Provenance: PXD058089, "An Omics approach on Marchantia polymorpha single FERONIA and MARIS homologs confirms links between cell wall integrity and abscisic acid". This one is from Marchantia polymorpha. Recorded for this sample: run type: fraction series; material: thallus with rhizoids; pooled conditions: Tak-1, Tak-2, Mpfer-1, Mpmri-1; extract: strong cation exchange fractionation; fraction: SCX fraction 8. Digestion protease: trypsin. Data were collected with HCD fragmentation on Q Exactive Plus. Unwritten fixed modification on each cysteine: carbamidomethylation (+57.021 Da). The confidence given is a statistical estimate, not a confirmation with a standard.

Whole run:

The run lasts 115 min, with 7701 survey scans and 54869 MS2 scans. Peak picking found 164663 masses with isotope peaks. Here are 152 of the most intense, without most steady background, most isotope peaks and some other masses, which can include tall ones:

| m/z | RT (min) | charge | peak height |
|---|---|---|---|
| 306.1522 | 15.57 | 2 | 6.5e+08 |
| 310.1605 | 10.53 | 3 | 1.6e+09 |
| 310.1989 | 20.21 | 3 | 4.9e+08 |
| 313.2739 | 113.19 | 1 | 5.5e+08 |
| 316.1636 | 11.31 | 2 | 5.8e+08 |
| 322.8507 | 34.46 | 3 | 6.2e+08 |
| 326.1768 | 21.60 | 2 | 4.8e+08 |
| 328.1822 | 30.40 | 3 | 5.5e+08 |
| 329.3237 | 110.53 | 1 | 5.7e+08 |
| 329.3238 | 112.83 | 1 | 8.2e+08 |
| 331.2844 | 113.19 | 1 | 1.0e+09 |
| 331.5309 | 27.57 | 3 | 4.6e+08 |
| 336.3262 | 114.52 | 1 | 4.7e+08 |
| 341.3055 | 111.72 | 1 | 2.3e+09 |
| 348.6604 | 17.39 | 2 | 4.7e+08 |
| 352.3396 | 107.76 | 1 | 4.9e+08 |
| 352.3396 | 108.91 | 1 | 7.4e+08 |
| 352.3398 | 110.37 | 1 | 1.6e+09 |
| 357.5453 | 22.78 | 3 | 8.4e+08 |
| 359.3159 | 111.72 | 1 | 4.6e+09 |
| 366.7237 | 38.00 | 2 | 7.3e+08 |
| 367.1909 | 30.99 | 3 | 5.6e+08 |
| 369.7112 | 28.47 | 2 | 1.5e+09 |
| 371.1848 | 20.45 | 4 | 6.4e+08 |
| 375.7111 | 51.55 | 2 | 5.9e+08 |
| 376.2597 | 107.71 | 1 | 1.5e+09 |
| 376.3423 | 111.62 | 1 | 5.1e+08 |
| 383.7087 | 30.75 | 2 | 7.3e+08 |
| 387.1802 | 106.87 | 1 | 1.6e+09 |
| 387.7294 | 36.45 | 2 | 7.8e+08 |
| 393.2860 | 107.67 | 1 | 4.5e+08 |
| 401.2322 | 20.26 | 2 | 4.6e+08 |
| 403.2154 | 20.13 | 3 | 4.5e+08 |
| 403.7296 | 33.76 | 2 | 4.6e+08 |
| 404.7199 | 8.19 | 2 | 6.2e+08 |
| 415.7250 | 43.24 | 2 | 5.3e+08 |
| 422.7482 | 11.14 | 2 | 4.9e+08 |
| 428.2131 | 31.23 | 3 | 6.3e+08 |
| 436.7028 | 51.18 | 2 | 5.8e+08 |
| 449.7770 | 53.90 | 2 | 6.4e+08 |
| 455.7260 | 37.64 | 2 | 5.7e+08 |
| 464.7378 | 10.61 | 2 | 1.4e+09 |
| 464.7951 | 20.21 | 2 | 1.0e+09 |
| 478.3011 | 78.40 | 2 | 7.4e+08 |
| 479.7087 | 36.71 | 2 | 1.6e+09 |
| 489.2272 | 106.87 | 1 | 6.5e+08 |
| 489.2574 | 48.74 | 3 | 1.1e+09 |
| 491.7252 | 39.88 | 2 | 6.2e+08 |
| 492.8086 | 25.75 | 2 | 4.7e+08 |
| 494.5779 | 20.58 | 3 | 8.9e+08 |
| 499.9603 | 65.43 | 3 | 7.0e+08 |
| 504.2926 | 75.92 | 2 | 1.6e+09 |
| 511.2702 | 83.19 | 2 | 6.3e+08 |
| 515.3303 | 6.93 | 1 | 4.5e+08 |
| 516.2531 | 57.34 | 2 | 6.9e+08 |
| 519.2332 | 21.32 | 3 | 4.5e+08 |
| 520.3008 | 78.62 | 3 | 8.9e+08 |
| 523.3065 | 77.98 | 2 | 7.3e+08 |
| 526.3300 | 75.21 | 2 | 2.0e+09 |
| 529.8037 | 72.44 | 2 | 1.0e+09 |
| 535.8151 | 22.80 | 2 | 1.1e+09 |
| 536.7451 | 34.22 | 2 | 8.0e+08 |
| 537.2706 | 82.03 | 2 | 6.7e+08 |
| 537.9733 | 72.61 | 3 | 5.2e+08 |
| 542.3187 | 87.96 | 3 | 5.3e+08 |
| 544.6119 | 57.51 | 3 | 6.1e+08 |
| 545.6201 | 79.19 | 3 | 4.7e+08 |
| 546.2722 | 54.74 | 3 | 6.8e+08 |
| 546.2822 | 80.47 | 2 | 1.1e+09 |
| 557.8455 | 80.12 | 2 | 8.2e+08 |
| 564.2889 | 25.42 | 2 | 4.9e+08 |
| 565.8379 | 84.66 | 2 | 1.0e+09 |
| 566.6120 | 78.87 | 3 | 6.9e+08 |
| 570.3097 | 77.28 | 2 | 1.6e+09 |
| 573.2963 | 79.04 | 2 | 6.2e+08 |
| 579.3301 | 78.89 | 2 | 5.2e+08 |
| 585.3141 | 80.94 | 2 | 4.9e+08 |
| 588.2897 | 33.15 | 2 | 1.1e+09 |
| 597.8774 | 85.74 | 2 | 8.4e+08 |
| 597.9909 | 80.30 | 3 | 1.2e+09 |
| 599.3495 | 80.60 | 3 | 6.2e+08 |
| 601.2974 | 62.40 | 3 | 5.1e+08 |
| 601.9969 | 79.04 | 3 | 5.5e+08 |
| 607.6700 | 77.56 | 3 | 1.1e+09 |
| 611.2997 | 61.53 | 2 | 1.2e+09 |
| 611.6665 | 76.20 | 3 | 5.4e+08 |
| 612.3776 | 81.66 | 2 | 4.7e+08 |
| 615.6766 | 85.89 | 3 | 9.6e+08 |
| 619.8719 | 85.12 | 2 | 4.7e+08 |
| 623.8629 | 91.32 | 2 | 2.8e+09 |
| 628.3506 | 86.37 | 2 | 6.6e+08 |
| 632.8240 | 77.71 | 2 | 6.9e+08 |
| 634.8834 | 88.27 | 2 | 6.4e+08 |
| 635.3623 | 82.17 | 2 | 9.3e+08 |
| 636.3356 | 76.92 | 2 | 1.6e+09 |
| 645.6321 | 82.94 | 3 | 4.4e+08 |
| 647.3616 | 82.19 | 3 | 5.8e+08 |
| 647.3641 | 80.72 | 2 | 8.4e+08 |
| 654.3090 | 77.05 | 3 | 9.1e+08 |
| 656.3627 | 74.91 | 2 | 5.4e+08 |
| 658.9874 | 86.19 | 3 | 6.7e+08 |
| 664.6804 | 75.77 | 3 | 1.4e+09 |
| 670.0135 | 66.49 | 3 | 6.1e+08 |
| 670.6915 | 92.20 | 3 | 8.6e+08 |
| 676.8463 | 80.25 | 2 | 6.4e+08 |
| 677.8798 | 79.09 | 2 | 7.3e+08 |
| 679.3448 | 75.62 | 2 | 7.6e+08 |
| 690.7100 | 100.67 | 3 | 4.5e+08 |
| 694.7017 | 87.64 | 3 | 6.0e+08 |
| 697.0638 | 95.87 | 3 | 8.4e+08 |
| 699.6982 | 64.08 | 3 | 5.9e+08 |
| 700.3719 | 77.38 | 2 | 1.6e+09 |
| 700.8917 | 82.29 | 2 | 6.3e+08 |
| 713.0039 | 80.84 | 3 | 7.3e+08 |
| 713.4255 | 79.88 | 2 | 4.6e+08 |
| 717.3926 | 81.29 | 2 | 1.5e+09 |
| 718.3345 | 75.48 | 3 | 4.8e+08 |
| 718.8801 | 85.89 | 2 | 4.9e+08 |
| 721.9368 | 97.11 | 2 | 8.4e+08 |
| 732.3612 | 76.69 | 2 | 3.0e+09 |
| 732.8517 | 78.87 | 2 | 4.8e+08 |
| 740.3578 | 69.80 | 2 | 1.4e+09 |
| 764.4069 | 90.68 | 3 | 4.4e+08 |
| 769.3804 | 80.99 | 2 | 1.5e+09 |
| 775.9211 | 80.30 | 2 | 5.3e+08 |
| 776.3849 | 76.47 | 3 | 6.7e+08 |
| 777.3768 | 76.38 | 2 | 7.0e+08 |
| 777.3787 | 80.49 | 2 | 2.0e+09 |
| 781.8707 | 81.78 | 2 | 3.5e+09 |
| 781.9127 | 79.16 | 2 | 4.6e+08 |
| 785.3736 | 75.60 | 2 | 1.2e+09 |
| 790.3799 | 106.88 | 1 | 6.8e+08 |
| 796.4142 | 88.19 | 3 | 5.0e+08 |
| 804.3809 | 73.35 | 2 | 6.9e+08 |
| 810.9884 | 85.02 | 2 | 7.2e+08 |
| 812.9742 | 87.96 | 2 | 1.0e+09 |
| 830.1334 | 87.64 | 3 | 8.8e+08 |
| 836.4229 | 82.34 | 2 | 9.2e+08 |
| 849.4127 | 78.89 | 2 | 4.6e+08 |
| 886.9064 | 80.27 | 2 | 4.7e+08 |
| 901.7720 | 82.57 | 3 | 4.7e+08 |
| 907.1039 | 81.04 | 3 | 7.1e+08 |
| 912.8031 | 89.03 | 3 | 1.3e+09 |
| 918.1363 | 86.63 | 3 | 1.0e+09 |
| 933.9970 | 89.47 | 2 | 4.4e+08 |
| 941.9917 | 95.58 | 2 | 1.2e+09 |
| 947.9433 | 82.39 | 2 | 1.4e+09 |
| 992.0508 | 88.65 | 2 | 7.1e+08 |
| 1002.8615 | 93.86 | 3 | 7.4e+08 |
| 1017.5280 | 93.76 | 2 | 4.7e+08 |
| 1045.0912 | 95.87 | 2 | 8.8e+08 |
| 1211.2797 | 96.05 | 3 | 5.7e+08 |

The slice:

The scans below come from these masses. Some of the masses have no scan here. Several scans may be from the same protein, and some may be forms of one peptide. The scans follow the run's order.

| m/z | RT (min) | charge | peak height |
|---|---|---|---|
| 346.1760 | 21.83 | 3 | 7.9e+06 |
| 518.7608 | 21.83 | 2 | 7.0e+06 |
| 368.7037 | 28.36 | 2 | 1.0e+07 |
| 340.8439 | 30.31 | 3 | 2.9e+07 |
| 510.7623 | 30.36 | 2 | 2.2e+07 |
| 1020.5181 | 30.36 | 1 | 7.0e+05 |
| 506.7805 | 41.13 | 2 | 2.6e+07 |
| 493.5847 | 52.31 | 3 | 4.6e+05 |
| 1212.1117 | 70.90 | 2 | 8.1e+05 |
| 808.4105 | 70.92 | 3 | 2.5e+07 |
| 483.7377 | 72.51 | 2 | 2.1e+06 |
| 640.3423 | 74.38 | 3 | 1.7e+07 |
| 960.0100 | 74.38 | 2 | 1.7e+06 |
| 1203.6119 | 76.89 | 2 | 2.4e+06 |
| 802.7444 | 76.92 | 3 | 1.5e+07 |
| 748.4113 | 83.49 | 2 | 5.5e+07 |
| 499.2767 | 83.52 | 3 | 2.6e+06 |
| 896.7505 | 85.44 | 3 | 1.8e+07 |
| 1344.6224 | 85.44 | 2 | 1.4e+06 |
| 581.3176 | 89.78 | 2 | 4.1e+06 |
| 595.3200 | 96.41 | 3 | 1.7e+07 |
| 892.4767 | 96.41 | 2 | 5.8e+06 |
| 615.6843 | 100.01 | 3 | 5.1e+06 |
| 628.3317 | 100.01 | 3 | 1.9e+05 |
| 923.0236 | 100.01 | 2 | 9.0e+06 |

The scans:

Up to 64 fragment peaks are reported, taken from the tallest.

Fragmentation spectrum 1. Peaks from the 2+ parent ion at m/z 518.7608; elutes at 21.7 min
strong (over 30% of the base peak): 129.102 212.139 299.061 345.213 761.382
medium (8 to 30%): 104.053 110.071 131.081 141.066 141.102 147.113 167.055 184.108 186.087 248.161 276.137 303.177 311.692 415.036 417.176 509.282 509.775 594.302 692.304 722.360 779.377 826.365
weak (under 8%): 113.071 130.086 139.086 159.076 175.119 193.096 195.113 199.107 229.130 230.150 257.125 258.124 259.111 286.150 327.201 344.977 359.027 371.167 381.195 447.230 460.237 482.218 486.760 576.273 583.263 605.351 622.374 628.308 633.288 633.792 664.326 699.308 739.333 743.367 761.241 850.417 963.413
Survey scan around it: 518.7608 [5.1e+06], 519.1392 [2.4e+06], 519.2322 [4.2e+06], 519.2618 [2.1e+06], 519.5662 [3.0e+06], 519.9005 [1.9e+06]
Peak labels: y1 +K = 147.113 | y2 +T = 248.161 | y3 +P = 345.213 | y4 +D = 460.237 | y6 +GF = 664.326 | y7 +P = 761.382 | y7^2+ = 381.195 | b2 +M[Oxidation]K = 276.137 | b6 = 692.304 | y1-18 = 129.102 | y1-17 = 130.086 | y2-18 = 230.150 | y3-18 = 327.201 | y7-18 = 743.367 | b2-64 = 212.139 | b2-18 = 258.124 | b2-17 = 259.111 | b6-64 = 628.308 | prec-64^2+ = 486.760 | internal-PGFD = 417.176 | immonium M = 104.053
Top hit: M[Oxidation]KPGFDPTK (0.99)
Protein: NAD(P)-binding domain-containing protein (AXG93_3437s1150, A0A176W1I1)

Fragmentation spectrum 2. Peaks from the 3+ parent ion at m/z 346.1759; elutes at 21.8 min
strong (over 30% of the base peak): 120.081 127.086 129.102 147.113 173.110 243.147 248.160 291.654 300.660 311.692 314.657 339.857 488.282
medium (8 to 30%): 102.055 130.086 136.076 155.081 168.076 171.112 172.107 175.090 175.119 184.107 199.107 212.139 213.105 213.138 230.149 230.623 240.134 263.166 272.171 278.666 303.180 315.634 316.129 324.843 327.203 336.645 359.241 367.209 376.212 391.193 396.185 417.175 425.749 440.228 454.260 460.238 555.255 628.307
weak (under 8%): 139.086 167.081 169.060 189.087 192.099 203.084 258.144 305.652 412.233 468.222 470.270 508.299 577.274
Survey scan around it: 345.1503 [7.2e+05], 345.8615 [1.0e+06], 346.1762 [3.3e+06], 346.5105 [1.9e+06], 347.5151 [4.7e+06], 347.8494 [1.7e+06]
Same neutral mass as scan 1, at another charge and at about the same time. Recurring here: scan 1's y1, y2 and y4.
Peak labels: y1 +K = 147.113 | y2 +T = 248.160 | y3^2+ +P = 173.110 | y4 +D = 460.238 | y4^2+ = 230.623 | b5 = 577.274 | y1-18 = 129.102 | y1-17 = 130.086 | y2-18 = 230.149 | y3-18 = 327.203 | b2-64 = 212.139 | b6-64 = 628.307 | prec-64^3+ = 324.843 | internal-PGFD = 417.175 | immonium F = 120.081
Top hit: M[Oxidation]KPGFDPTK (0.99)
Protein: NAD(P)-binding domain-containing protein (AXG93_3437s1150, A0A176W1I1)

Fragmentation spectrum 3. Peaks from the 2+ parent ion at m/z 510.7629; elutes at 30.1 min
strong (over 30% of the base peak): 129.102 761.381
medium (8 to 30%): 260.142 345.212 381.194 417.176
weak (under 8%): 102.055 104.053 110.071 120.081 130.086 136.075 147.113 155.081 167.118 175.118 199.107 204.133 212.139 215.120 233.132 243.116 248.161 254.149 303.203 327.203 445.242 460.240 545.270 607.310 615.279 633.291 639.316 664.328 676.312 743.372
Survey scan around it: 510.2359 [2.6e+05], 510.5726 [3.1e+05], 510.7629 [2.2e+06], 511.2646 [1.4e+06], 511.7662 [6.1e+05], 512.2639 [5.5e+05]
Relative to scan 2, the neutral mass is about 15.99 Da lighter. The peaks in common include scan 2's y1, y2 and y4.
Peak labels: y1 +K = 147.113 | y2 +T = 248.161 | y3 +P = 345.212 | y4 +D = 460.240 | y5 +F = 607.310 | y6 +G = 664.328 | y7 +P = 761.381 | y7^2+ = 381.194 | y8^2+ +K = 445.242 | b2 +MK = 260.142 | b6 = 676.312 | y1-18 = 129.102 | y1-17 = 130.086 | y3-18 = 327.203 | y7-18 = 743.372 | b2-17 = 243.116 | internal-PG = 155.081 | internal-PT = 199.107 | internal-PGFD = 417.176 | internal-PGFDPT = 615.279 | immonium M = 104.053 | immonium F = 120.081
Top hit: MKPGFDPTK (0.99)
Protein: NAD(P)-binding domain-containing protein (AXG93_3437s1150, A0A176W1I1)

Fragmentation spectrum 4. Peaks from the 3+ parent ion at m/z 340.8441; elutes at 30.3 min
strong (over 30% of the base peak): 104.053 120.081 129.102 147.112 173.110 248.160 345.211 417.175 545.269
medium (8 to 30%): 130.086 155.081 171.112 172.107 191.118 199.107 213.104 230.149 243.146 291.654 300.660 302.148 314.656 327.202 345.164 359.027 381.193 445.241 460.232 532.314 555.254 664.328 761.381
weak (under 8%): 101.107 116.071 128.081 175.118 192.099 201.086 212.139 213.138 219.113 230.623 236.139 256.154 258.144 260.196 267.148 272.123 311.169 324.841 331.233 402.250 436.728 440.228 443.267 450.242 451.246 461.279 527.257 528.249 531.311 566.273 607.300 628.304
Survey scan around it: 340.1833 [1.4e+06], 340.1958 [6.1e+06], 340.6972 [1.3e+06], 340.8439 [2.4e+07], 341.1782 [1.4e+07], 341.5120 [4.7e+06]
The same neutral mass as scan 3, in a different charge state and at about the same time. Recurring here: scan 3's y1, y2, y3, y6, y7, y7^2+ and y8^2+.
Peak labels: y1 +K = 147.112 | y2 +T = 248.160 | y3 +P = 345.211 | y3^2+ = 173.110 | y4^2+ +D = 230.623 | y6 +GF = 664.328 | y7 +P = 761.381 | y7^2+ = 381.193 | y8^2+ +K = 445.241 | y1-18 = 129.102 | y1-17 = 130.086 | y2-18 = 230.149 | y2-17^2+ = 116.071 | y3-18 = 327.202 | y8-17^2+ = 436.728 | internal-PG = 155.081 | internal-PT-28 = 171.112 | internal-PT = 199.107 | internal-PGF = 302.148 | internal-PGFD = 417.175 | immonium K = 101.107 | immonium M = 104.053 | immonium F = 120.081
Top hit: MKPGFDPTK (0.99)
Protein: NAD(P)-binding domain-containing protein (AXG93_3437s1150, A0A176W1I1)

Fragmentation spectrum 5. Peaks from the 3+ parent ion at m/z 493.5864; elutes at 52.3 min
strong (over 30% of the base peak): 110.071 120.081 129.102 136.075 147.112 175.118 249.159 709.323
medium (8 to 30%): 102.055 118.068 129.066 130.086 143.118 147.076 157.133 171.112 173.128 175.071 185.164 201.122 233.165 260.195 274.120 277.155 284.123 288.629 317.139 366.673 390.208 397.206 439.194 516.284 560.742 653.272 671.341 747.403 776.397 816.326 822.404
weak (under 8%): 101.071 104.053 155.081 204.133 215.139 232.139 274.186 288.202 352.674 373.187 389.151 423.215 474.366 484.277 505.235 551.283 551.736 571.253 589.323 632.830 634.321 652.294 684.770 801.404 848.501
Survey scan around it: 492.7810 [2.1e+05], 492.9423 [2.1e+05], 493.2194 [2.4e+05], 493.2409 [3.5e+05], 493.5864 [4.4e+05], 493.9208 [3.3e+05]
Peak labels: y1 +K = 147.112 | y2 +I = 260.195 | y5 +CDV = 634.321 | y6 +L = 747.403 | y12^2+ = 671.341 | b4 = 439.194 | b5^2+ +H = 288.629 | b6^2+ +G = 317.139 | b7^2+ +V = 366.673 | b8^2+ +L = 423.215 | b10^2+ +CD = 560.742 | y1-18 = 129.102 | y1-17 = 130.086 | b10-18^2+ = 551.736 | internal-VLC = 373.187 | immonium H = 110.071
Top hit: HSVDHGVLCDVIK (0.99)
Protein: phenylalanine--tRNA ligase (AXG93_4225s1420, A0A176WRT3)

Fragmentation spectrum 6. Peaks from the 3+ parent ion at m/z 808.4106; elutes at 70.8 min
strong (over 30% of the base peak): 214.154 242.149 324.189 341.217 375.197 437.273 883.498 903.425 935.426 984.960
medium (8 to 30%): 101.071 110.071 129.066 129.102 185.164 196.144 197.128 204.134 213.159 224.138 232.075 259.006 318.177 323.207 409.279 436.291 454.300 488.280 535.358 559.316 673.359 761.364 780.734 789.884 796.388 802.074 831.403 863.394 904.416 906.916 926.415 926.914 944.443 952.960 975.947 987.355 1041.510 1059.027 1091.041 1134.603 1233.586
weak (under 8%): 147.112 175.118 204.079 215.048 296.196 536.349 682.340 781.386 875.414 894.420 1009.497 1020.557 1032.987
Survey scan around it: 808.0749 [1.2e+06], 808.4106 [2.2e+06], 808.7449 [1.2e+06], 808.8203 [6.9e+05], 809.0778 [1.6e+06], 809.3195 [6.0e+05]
Peak labels: y1 +K = 147.112 | y2 +G = 204.134 | y3 +N = 318.177 | y4 +G = 375.197 | y5 +L = 488.280 | y6 +A = 559.316 | y7 +N = 673.359 | y9 +PL = 883.498 | y10 +H = 1020.557 | y11 +N = 1134.603 | y13^2+ +ND = 682.340 | y15^2+ +GT = 761.364 | y16^2+ +G = 789.884 | y17^2+ +M[Oxidation] = 863.394 | y18^2+ +S = 906.916 | y19^2+ +G = 935.426 | y20^2+ +V = 984.960 | y21^2+ +L = 1041.510 | y22^2+ +V = 1091.041 | b2 +QI = 242.149 | b3 +V = 341.217 | b4 +L = 454.300 | y1-18 = 129.102 | y17-64^2+ = 831.403 | y19-64^2+ = 903.425 | y19-18^2+ = 926.415 | y19-17^2+ = 926.914 | y20-64^2+ = 952.960 | y20-18^2+ = 975.947 | y21-64^2+ = 1009.497 | y21-17^2+ = 1032.987 | b2-18 = 224.138 | b3-18 = 323.207 | b3-17 = 324.189 | b4-18 = 436.291 | b4-17 = 437.273 | b5-18 = 535.358 | b5-17 = 536.349 | a1 = 101.071 | a2 = 214.154 | prec-18^3+ = 802.074 | internal-IV-28 = 185.164 | internal-IV = 213.159 | immonium H = 110.071
Top hit: QIVLVGSM[Oxidation]GGTNDNHPLNALGNGK isolated at M+1 (0.99)
Protein: NAD(P)-binding domain-containing protein (AXG93_3437s1150, A0A176W1I1)

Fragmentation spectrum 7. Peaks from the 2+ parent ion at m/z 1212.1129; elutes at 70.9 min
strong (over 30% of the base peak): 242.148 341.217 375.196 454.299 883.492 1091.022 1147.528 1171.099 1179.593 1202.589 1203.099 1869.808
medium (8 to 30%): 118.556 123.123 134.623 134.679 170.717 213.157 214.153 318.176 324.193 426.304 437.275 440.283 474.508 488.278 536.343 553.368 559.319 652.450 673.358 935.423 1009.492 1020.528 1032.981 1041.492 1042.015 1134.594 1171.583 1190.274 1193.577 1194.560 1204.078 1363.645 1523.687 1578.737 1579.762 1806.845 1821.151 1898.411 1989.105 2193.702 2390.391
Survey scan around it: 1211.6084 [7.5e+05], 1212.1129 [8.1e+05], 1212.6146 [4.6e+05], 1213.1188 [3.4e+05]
Peak labels: y3 +NGK = 318.176 | y4 +G = 375.196 | y5 +L = 488.278 | y6 +A = 559.319 | y7 +N = 673.358 | y9 +PL = 883.492 | y11 +NH = 1134.594 | y16 = 1578.737 | y19^2+ +GSM[Oxidation] = 935.423 | y21^2+ +LV = 1041.492 | y22^2+ +V = 1091.022 | b2 +QI = 242.148 | b3 +V = 341.217 | b4 +L = 454.299 | b5 +V = 553.368 | y21-64^2+ = 1009.492 | y21-17^2+ = 1032.981 | b3-17 = 324.193 | b4-17 = 437.275 | b5-17 = 536.343 | a2 = 214.153 | a4 = 426.304 | prec-18^2+ = 1202.589 | prec-17^2+ = 1203.099 | internal-IV = 213.157
Top hit: QIVLVGSM[Oxidation]GGTNDNHPLNALGNGK isolated at M+1 (0.99)
Protein: NAD(P)-binding domain-containing protein (AXG93_3437s1150, A0A176W1I1)

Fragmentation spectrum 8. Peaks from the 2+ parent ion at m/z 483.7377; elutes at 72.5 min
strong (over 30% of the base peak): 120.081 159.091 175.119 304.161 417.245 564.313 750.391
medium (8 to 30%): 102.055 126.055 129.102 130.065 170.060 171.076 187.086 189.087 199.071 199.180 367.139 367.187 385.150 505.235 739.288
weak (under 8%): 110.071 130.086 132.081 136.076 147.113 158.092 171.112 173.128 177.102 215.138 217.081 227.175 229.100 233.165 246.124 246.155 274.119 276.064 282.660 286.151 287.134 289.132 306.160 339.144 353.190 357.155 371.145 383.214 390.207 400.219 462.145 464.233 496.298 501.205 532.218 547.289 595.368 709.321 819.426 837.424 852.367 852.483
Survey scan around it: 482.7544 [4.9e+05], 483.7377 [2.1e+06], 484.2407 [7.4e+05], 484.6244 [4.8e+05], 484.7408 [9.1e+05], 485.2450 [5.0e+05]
Peak labels: y1 +R = 175.119 | y2 +E = 304.161 | y3 +L = 417.245 | y4 +F = 564.313 | y4^2+ = 282.660 | y5 +W = 750.391 | y6 +S = 837.424 | b2 +ES = 217.081 | y1-17 = 158.092 | y2-18 = 286.151 | y2-17 = 287.134 | y3-17 = 400.219 | y4-17 = 547.289 | y5-17^2+ = 367.187 | b2-18 = 199.071 | b3-18 = 385.150 | b4-18 = 532.218 | a1 = 102.055 | a2 = 189.087 | internal-SW-28 = 246.124 | internal-SW = 274.119 | immonium F = 120.081 | immonium W = 159.091
Top hit: ESWFLER (0.99)
Protein: phenylalanine--tRNA ligase (AXG93_4225s1420, A0A176WRT3)

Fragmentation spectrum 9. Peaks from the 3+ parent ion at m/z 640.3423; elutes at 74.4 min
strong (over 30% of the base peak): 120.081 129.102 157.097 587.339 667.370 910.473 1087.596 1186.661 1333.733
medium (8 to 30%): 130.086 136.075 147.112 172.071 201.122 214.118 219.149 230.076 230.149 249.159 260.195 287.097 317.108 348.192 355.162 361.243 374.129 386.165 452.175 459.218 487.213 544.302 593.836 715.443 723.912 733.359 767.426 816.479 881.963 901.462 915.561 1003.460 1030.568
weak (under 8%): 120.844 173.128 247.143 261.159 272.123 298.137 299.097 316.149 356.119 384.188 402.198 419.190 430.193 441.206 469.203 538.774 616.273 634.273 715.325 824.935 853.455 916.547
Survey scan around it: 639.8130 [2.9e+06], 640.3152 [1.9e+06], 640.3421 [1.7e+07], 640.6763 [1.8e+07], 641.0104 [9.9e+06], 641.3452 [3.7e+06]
Peak labels: y1 +K = 147.112 | y2 +L = 260.195 | y3 +T = 361.243 | y5 +PE = 587.339 | y7 +TK = 816.479 | y9 +DV = 1030.568 | y10 +G = 1087.596 | y10^2+ = 544.302 | y11 +V = 1186.661 | y11^2+ = 593.836 | y12 +F = 1333.733 | y12^2+ = 667.370 | y13^2+ +I = 723.912 | y14^2+ +S = 767.426 | y15^2+ +D = 824.935 | y16^2+ +G = 853.455 | y17^2+ +G = 881.963 | y18^2+ +G = 910.473 | b2 +VG = 157.097 | b3 +G = 214.118 | b5 +GD = 386.165 | y1-17 = 130.086 | y18-18^2+ = 901.462 | a2 = 129.102 | internal-GGG = 172.071 | internal-SI-28 = 173.128 | internal-SI = 201.122 | internal-FV-28 = 219.149 | internal-GGD = 230.076 | internal-TK = 230.149 | internal-FV = 247.143 | internal-IF = 261.159 | internal-VGD = 272.123 | internal-GGGD = 287.097 | internal-DSI-18 = 298.137 | internal-DSI = 316.149 | internal-GGDS = 317.108 | internal-SIF = 348.192 | internal-FVGD = 419.190 | immonium F = 120.081
Top hit: VGGGDSIFVGDVTKPETLK (0.99)
Protein: NAD(P)-binding domain-containing protein (AXG93_3437s1150, A0A176W1I1)

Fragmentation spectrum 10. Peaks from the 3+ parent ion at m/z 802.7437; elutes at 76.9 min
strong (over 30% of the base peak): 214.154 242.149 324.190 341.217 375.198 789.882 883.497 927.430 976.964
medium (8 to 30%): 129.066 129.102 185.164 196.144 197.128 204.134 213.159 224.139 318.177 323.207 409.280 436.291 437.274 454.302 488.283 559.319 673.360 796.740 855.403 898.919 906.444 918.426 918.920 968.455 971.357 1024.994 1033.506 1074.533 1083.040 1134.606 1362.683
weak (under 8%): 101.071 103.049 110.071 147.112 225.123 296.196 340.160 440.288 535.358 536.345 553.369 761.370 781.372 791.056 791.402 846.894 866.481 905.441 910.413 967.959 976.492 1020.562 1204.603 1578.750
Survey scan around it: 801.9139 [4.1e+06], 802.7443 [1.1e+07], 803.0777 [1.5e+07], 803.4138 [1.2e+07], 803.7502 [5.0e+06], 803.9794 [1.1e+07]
Peak labels: y1 +K = 147.112 | y2 +G = 204.134 | y3 +N = 318.177 | y4 +G = 375.198 | y5 +L = 488.283 | y6 +A = 559.319 | y7 +N = 673.360 | y9 +PL = 883.497 | y10 +H = 1020.562 | y11 +N = 1134.606 | y15^2+ = 761.370 | y16 +G = 1578.750 | y16^2+ = 789.882 | y17^2+ +M = 855.403 | y18^2+ +S = 898.919 | y19^2+ +G = 927.430 | y20^2+ +V = 976.964 | y21^2+ +L = 1033.506 | y22^2+ +V = 1083.040 | b2 +QI = 242.149 | b3 +V = 341.217 | b4 +L = 454.302 | b5 +V = 553.369 | y1-18 = 129.102 | y16-17^2+ = 781.372 | y17-17^2+ = 846.894 | y19-18^2+ = 918.426 | y19-17^2+ = 918.920 | y20-18^2+ = 967.959 | y20-17^2+ = 968.455 | y21-17^2+ = 1024.994 | y22-17^2+ = 1074.533 | b2-18 = 224.139 | b2-17 = 225.123 | b3-18 = 323.207 | b3-17 = 324.190 | b4-18 = 436.291 | b4-17 = 437.274 | b5-18 = 535.358 | b5-17 = 536.345 | a1 = 101.071 | a2 = 214.154 | prec-18^3+ = 796.740 | internal-IV-28 = 185.164 | internal-IV = 213.159 | immonium H = 110.071
Top hit: QIVLVGSMGGTNDNHPLNALGNGK (0.99)
Protein: NAD(P)-binding domain-containing protein (AXG93_3437s1150, A0A176W1I1)

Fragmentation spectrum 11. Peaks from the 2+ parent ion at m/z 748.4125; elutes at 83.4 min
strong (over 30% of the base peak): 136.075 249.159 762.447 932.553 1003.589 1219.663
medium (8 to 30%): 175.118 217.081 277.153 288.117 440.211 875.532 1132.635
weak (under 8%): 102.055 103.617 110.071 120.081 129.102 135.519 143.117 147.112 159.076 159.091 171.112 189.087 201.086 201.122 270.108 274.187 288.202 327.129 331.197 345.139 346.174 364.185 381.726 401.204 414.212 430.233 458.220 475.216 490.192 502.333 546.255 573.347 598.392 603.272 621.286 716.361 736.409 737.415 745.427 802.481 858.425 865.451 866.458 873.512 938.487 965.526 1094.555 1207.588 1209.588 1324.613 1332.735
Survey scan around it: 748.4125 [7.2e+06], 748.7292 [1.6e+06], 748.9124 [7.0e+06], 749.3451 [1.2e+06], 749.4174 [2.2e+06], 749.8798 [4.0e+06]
Peak labels: y1 +R = 175.118 | y2 +I = 288.202 | y4 +TI = 502.333 | y6 +PY = 762.447 | y6^2+ = 381.726 | y7 +L = 875.532 | y8 +G = 932.553 | y9 +A = 1003.589 | y10 +E = 1132.635 | y11 +S = 1219.663 | y12 +L = 1332.735 | b2 +YL = 277.153 | b3 +S = 364.185 | b6 +EAG = 621.286 | y6-17 = 745.427 | b3-18 = 346.174 | b4-18 = 475.216 | b5-18 = 546.255 | b6-18 = 603.272 | b7-18 = 716.361 | a2 = 249.159 | internal-GL-28 = 143.117 | internal-GL = 171.112 | internal-SE-28 = 189.087 | internal-EA = 201.086 | internal-LS = 201.122 | internal-SE = 217.081 | internal-SEA-18 = 270.108 | internal-SEA = 288.117 | internal-SEAG = 345.139 | internal-LSEA = 401.204 | immonium E = 102.055 | immonium Y = 136.075
Top hit: YLSEAGLPYTIIR (0.99)
Protein: NAD(P)-binding domain-containing protein (AXG93_3437s1150, A0A176W1I1)

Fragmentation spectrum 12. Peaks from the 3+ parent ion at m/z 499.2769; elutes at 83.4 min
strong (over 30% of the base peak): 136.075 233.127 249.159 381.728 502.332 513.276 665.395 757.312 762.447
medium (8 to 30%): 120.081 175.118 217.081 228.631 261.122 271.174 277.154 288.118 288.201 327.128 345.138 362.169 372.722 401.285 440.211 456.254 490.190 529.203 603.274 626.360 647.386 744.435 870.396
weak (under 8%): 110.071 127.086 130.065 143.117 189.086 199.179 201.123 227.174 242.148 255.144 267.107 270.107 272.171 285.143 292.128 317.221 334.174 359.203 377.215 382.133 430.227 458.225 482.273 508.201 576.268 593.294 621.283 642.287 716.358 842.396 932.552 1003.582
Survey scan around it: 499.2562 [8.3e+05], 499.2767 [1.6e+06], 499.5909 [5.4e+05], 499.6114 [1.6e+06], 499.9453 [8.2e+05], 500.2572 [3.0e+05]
Same neutral mass as scan 11, at another charge and at about the same time. The peaks in common include scan 11's b6, y1, y2, y4, y6, y6^2+, y8 and y9.
Peak labels: y1 +R = 175.118 | y2 +I = 288.201 | y3 +I = 401.285 | y4 +T = 502.332 | y5 +Y = 665.395 | y6 +P = 762.447 | y6^2+ = 381.728 | y8 +GL = 932.552 | y9 +A = 1003.582 | b2 +YL = 277.154 | b6 = 621.283 | y2-17 = 271.174 | y5-18 = 647.386 | y6-18 = 744.435 | y6-18^2+ = 372.722 | b6-18 = 603.274 | b7-18 = 716.358 | a2 = 249.159 | a6 = 593.294 | internal-SE-28 = 189.086 | internal-II-28 = 199.179 | internal-LS = 201.123 | internal-SE = 217.081 | internal-II = 227.174 | internal-PY-28 = 233.127 | internal-AGL = 242.148 | internal-PY = 261.122 | internal-SEA-18 = 270.107 | internal-SEA = 288.118 | internal-SEAG = 345.138 | internal-PYT = 362.169 | immonium Y = 136.075
Top hit: YLSEAGLPYTIIR (0.99)
Protein: NAD(P)-binding domain-containing protein (AXG93_3437s1150, A0A176W1I1)

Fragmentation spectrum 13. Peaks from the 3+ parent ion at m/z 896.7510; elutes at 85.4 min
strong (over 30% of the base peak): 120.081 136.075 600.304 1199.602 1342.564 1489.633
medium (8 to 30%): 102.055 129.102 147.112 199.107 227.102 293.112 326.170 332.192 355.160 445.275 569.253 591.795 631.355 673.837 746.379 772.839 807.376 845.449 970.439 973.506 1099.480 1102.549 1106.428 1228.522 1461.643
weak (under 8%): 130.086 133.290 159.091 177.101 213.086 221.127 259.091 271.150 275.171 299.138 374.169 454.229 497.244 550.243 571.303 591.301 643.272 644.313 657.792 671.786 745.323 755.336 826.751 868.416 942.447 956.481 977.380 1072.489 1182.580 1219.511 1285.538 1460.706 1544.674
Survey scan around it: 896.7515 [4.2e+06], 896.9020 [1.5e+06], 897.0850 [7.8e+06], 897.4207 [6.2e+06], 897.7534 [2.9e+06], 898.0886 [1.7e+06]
Peak labels: y1 +K = 147.112 | y2 +Q = 275.171 | y3 +G = 332.192 | y4 +L = 445.275 | y5 +W = 631.355 | y6 +D = 746.379 | y7 +V = 845.449 | y8 +Q = 973.506 | y9 +E = 1102.549 | y10 +P = 1199.602 | y10^2+ = 600.304 | y11^2+ +F = 673.837 | y13 +GG = 1460.706 | b3 +GGR = 271.150 | b5 +PE = 497.244 | b6 +F = 644.313 | b7 +Y = 807.376 | b8 +Y = 970.439 | b9 +E = 1099.480 | b9^2+ = 550.243 | b10 +E = 1228.522 | b11 +G = 1285.538 | b11^2+ = 643.272 | b12 +G = 1342.564 | b12^2+ = 671.786 | b13 +F = 1489.633 | b13^2+ = 745.323 | y1-18 = 129.102 | y1-17 = 130.086 | y8-17 = 956.481 | y10-17 = 1182.580 | y10-18^2+ = 591.301 | y10-17^2+ = 591.795 | a8 = 942.447 | a13 = 1461.643 | internal-PE-28 = 199.107 | internal-PE = 227.102 | internal-EE = 259.091 | internal-YE = 293.112 | internal-PEQ = 355.160 | internal-PEF = 374.169 | internal-PEQV = 454.229 | internal-PEQVD = 569.253 | internal-PEQVDW = 755.336 | immonium E = 102.055 | immonium F = 120.081 | immonium Y = 136.075 | immonium W = 159.091
Top hit: GGRPEFYYEEGGFPEQVDWLGQK (0.99)
Protein: NAD(P)-binding domain-containing protein (AXG93_3437s1150, A0A176W1I1)

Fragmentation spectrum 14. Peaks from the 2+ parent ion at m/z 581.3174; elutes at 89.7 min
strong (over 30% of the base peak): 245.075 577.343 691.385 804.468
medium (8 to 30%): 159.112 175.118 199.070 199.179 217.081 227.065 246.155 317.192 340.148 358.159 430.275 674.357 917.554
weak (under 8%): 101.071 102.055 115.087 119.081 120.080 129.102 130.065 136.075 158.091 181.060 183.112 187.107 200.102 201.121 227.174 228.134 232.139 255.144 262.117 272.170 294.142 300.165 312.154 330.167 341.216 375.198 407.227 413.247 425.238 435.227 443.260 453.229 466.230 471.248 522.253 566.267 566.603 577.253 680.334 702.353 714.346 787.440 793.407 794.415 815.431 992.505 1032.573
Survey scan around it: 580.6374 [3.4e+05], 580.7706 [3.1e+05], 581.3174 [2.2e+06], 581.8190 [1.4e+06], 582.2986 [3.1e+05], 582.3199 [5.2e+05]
Peak labels: y1 +R = 175.118 | y2 +A = 246.155 | y3 +A = 317.192 | y4 +L = 430.275 | y5 +F = 577.343 | y6 +N = 691.385 | y7 +L = 804.468 | y8 +L = 917.554 | y9 +D = 1032.573 | b2 +ED = 245.075 | b3 +L = 358.159 | y1-17 = 158.091 | y3-17 = 300.165 | y4-17 = 413.247 | y6-17 = 674.357 | y7-17 = 787.440 | b2-18 = 227.065 | b3-18 = 340.148 | b4-18 = 453.229 | b6-18 = 714.346 | a1 = 102.055 | a2 = 217.081 | a3 = 330.167 | internal-LL-28 = 199.179 | internal-LL = 227.174 | internal-LN = 228.134 | internal-NF = 262.117 | internal-LLN = 341.216 | internal-LNF = 375.198 | immonium F = 120.080
Top hit: EDLLNFLAAR (0.99)
Protein: Uncharacterized protein (AXG93_1154s1770, A0A176WSZ3)

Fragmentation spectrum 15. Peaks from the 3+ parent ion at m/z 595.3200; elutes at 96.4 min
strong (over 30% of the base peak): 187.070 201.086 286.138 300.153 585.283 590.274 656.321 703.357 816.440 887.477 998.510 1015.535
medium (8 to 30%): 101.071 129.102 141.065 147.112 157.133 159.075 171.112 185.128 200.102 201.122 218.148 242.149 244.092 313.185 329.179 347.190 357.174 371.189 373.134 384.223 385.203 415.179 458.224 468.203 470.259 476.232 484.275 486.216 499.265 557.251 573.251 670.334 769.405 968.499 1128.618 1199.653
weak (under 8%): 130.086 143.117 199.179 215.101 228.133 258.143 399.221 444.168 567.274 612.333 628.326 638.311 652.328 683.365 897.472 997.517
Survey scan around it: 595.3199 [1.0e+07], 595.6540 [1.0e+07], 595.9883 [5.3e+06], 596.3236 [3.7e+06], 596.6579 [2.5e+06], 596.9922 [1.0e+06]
Peak labels: y1 +K = 147.112 | y2 +A = 218.148 | y3 +E = 347.190 | y4 +E = 476.232 | y5 +N = 590.274 | y6 +L = 703.357 | y7 +L = 816.440 | y8 +A = 887.477 | y9 +Q = 1015.535 | y10 +I = 1128.618 | y11 +A = 1199.653 | b2 +AD = 187.070 | b3 +V = 286.138 | b4 +A = 357.174 | b5 +E = 486.216 | b6 +V = 585.283 | b7 +A = 656.321 | b8 +I = 769.405 | b10 +QA = 968.499 | y1-18 = 129.102 | y1-17 = 130.086 | y2-17 = 201.122 | y3-18 = 329.179 | y4-18 = 458.224 | y5-17 = 573.251 | y9-18 = 997.517 | y9-17 = 998.510 | y9-18^2+ = 499.265 | b5-18 = 468.203 | b6-18 = 567.274 | b7-18 = 638.311 | a2 = 159.075 | a3 = 258.143 | a7 = 628.326 | internal-VA-28 = 143.117 | internal-AI-28 = 157.133 | internal-VA = 171.112 | internal-AI = 185.128 | internal-QA = 200.102 | internal-AE = 201.086 | internal-DV = 215.101 | internal-LN = 228.133 | internal-IQ = 242.149 | internal-NE = 244.092 | internal-VAE = 300.153 | internal-AIQ = 313.185 | internal-AEVA = 371.189 | internal-NEE = 373.134 | internal-AIQA = 384.223 | internal-VAEV = 399.221 | internal-DVAE = 415.179 | internal-NEEA = 444.168 | internal-LLNE = 470.259 | immonium Q = 101.071
Top hit: ADVAEVAIQALLNEEAK (0.99)
Protein: NAD(P)-binding domain-containing protein (AXG93_3437s1150, A0A176W1I1)

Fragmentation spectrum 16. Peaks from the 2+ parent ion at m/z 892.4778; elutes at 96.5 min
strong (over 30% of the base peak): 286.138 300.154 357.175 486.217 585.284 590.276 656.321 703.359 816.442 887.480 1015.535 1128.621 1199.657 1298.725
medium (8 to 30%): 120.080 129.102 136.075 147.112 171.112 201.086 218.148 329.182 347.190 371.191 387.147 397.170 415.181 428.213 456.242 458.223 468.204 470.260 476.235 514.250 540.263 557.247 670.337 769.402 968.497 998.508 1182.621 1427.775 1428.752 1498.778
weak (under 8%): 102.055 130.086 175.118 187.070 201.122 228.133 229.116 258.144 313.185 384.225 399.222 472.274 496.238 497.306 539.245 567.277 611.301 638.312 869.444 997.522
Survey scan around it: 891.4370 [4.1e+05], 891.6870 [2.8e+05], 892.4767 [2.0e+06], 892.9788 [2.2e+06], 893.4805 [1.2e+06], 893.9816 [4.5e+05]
Same neutral mass as scan 15, at another charge and at about the same time. The peaks in common include that scan's y4, y5, y6, y7, y8, y9, y10 and y11.
Peak labels: y1 +K = 147.112 | y2 +A = 218.148 | y3 +E = 347.190 | y4 +E = 476.235 | y5 +N = 590.276 | y6 +L = 703.359 | y7 +L = 816.442 | y8 +A = 887.480 | y9 +Q = 1015.535 | y10 +I = 1128.621 | y11 +A = 1199.657 | y12 +V = 1298.725 | y13 +E = 1427.775 | b2 +AD = 187.070 | b3 +V = 286.138 | b4 +A = 357.175 | b5 +E = 486.217 | b6 +V = 585.284 | b7 +A = 656.321 | b8 +I = 769.402 | b10 +QA = 968.497 | y1-18 = 129.102 | y1-17 = 130.086 | y2-17 = 201.122 | y3-18 = 329.182 | y4-18 = 458.223 | y9-18 = 997.522 | y9-17 = 998.508 | y11-17 = 1182.621 | b5-18 = 468.204 | b6-18 = 567.277 | b7-18 = 638.312 | a3 = 258.144 | internal-VA = 171.112 | internal-AE = 201.086 | internal-LN = 228.133 | internal-EV = 229.116 | internal-VAE = 300.154 | internal-AIQ = 313.185 | internal-AEVA = 371.191 | internal-AIQA = 384.225 | internal-VAEV = 399.222 | internal-DVAE = 415.181 | internal-LLNE = 470.260 | immonium E = 102.055
Top hit: ADVAEVAIQALLNEEAK (0.99)
Protein: NAD(P)-binding domain-containing protein (AXG93_3437s1150, A0A176W1I1)

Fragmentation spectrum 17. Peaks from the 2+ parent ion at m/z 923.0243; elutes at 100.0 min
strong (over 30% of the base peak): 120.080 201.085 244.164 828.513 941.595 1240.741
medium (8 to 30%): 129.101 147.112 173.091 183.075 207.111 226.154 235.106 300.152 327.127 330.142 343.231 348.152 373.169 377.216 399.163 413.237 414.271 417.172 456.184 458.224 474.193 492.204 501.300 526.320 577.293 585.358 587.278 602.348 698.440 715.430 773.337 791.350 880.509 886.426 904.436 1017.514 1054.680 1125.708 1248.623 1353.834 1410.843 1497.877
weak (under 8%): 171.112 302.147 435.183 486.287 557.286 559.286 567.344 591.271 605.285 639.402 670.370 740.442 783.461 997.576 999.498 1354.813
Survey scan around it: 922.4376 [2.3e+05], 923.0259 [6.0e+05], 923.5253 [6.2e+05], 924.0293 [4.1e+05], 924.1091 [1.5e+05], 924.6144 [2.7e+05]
Peak labels: y1 +K = 147.112 | y2 +P = 244.164 | y3 +V = 343.231 | y4 +A = 414.271 | y5 +S = 501.300 | y6 +T = 602.348 | y7 +L = 715.430 | y8 +I = 828.513 | y9 +I = 941.595 | y10 +L = 1054.680 | y11 +A = 1125.708 | y12 +D = 1240.741 | y13 +I = 1353.834 | y14 +G = 1410.843 | y15 +S = 1497.877 | b2 +EA = 201.085 | b3 +F = 348.152 | b4 +S = 435.183 | b5 +G = 492.204 | b6 +I = 605.285 | b8 +DA = 791.350 | b9 +L = 904.436 | b10 +I = 1017.514 | y1-18 = 129.101 | y2-18 = 226.154 | y15-18^2+ = 740.442 | b2-18 = 183.075 | b3-18 = 330.142 | b4-18 = 417.172 | b5-18 = 474.193 | b6-18 = 587.278 | b8-18 = 773.337 | b9-18 = 886.426 | b10-18 = 999.498 | a2 = 173.091 | a6 = 577.293 | internal-GI = 171.112 | internal-FS-28 = 207.111 | internal-FS = 235.106 | internal-IDA = 300.152 | internal-SGID = 373.169 | internal-IDAL = 413.237 | immonium F = 120.080
Top hit: EAFSGIDALIILTSAVPK (0.99)
Protein: NAD(P)-binding domain-containing protein (AXG93_3437s1150, A0A176W1I1)

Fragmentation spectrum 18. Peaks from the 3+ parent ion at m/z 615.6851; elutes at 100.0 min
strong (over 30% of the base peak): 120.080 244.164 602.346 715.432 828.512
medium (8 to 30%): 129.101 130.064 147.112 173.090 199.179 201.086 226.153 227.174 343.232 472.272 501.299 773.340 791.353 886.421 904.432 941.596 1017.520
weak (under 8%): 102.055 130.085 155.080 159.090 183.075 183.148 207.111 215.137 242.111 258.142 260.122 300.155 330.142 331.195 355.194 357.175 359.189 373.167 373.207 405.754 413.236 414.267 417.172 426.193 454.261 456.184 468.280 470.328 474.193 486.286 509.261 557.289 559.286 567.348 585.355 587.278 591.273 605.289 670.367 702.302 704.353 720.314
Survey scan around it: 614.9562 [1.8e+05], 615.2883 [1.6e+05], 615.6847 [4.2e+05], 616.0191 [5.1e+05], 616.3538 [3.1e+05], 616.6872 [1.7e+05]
The same neutral mass as scan 17, in a different charge state and at about the same time. Shared peaks include that scan's y2, y3, y4, y5, y6, y7, y8 and y9.
Peak labels: y1 +K = 147.112 | y2 +P = 244.164 | y3 +V = 343.232 | y4 +A = 414.267 | y5 +S = 501.299 | y6 +T = 602.346 | y7 +L = 715.432 | y8 +I = 828.512 | y9 +I = 941.596 | b2 +EA = 201.086 | b6 = 605.289 | b7 +D = 720.314 | b8 +A = 791.353 | b9 +L = 904.432 | b10 +I = 1017.520 | y1-18 = 129.101 | y1-17 = 130.085 | y2-18 = 226.153 | y8-18^2+ = 405.754 | b2-18 = 183.075 | b3-18 = 330.142 | b4-18 = 417.172 | b5-18 = 474.193 | b6-18 = 587.278 | b7-18 = 702.302 | b8-18 = 773.340 | b9-18 = 886.421 | a1 = 102.055 | a2 = 173.090 | internal-LI-28 = 199.179 | internal-LT = 215.137 | internal-LI = 227.174 | internal-TSA-18 = 242.111 | internal-SGI = 258.142 | internal-TSA = 260.122 | internal-IDA = 300.155 | internal-SAVP = 355.194 | internal-GIDA = 357.175 | internal-TSAV = 359.189 | internal-SGID = 373.167 | internal-LTSA = 373.207 | internal-IDAL = 413.236 | immonium F = 120.080
Top hit: EAFSGIDALIILTSAVPK (0.99)
Protein: NAD(P)-binding domain-containing protein (AXG93_3437s1150, A0A176W1I1)

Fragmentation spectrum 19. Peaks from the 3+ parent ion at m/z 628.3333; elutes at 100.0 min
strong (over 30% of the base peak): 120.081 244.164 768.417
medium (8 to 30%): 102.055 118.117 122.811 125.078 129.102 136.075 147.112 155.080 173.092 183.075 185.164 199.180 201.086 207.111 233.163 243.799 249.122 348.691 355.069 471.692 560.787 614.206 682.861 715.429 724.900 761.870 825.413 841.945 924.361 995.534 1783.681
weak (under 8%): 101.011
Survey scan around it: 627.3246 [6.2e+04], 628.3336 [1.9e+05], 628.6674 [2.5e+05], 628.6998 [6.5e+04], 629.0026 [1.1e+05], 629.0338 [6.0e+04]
Peak labels: y1 +K = 147.112 | y2 +P = 244.164 | y7 = 715.429 | y14^2+ = 724.900 | y15^2+ +S = 768.417 | y16^2+ +F = 841.945 | b2 +EA = 201.086 | y1-18 = 129.102 | b2-18 = 183.075 | b9-18 = 924.361 | a1 = 102.055 | a2 = 173.092 | immonium F = 120.081
Top hit: EAFSGIDALIILTSAVPK and a calcium ion in place of two protons (+37.947 Da), position not fixed by the fragments (0.40)
Protein: NAD(P)-binding domain-containing protein (AXG93_3437s1150, A0A176W1I1), if the peptide is right

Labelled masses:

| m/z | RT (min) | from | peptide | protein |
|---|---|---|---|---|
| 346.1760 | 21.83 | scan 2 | M[Oxidation]KPGFDPTK | NAD(P)-binding domain-containing protein (A0A176W1I1) |
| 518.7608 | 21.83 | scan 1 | M[Oxidation]KPGFDPTK | NAD(P)-binding domain-containing protein (A0A176W1I1) |
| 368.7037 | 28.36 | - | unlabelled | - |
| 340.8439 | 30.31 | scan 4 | MKPGFDPTK | NAD(P)-binding domain-containing protein (A0A176W1I1) |
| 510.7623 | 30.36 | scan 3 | MKPGFDPTK | NAD(P)-binding domain-containing protein (A0A176W1I1) |
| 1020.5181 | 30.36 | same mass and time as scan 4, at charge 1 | MKPGFDPTK | NAD(P)-binding domain-containing protein (A0A176W1I1) |
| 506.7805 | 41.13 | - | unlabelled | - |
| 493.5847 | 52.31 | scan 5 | HSVDHGVLCDVIK | phenylalanine--tRNA ligase (A0A176WRT3) |
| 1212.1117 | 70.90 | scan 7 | QIVLVGSM[Oxidation]GGTNDNHPLNALGNGK isolated at M+1 | NAD(P)-binding domain-containing protein (A0A176W1I1) |
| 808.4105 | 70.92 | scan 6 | QIVLVGSM[Oxidation]GGTNDNHPLNALGNGK isolated at M+1 | NAD(P)-binding domain-containing protein (A0A176W1I1) |
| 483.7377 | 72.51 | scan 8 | ESWFLER | phenylalanine--tRNA ligase (A0A176WRT3) |
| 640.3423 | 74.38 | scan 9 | VGGGDSIFVGDVTKPETLK | NAD(P)-binding domain-containing protein (A0A176W1I1) |
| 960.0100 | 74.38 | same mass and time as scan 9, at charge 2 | VGGGDSIFVGDVTKPETLK | NAD(P)-binding domain-containing protein (A0A176W1I1) |
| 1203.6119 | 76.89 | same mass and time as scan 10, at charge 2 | QIVLVGSMGGTNDNHPLNALGNGK | NAD(P)-binding domain-containing protein (A0A176W1I1) |
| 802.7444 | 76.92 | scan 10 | QIVLVGSMGGTNDNHPLNALGNGK | NAD(P)-binding domain-containing protein (A0A176W1I1) |
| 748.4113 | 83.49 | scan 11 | YLSEAGLPYTIIR | NAD(P)-binding domain-containing protein (A0A176W1I1) |
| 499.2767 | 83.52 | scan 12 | YLSEAGLPYTIIR | NAD(P)-binding domain-containing protein (A0A176W1I1) |
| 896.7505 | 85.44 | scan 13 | GGRPEFYYEEGGFPEQVDWLGQK | NAD(P)-binding domain-containing protein (A0A176W1I1) |
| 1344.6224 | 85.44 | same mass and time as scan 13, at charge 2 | GGRPEFYYEEGGFPEQVDWLGQK | NAD(P)-binding domain-containing protein (A0A176W1I1) |
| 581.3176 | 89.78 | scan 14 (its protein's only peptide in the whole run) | EDLLNFLAAR | Uncharacterized protein (A0A176WSZ3) (rests on one peptide) |
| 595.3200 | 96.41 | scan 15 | ADVAEVAIQALLNEEAK | NAD(P)-binding domain-containing protein (A0A176W1I1) |
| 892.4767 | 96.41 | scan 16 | ADVAEVAIQALLNEEAK | NAD(P)-binding domain-containing protein (A0A176W1I1) |
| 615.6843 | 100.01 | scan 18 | EAFSGIDALIILTSAVPK | NAD(P)-binding domain-containing protein (A0A176W1I1) |
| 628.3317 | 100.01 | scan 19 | EAFSGIDALIILTSAVPK plus a calcium ion in place of two protons (+37.947 Da), site not determined (only a guess) | NAD(P)-binding domain-containing protein (A0A176W1I1), if the peptide is right |
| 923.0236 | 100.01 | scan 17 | EAFSGIDALIILTSAVPK | NAD(P)-binding domain-containing protein (A0A176W1I1) |

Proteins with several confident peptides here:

- Scans 1, 2, 3, 4, 6, 7, 9, 10, 11, 12, 13, 15, 16, 17 and 18: 7 peptides of NAD(P)-binding domain-containing protein (AXG93_3437s1150, A0A176W1I1). These scans cover residues 143-211, 224-247, 258-270 and 303-319 of its 350 residues. Scan 19 may belong here too.
- Scans 5 and 8: 2 peptides of phenylalanine--tRNA ligase (AXG93_4225s1420, A0A176WRT3). These scans cover residues 101-113 and 129-135 of its 562 residues.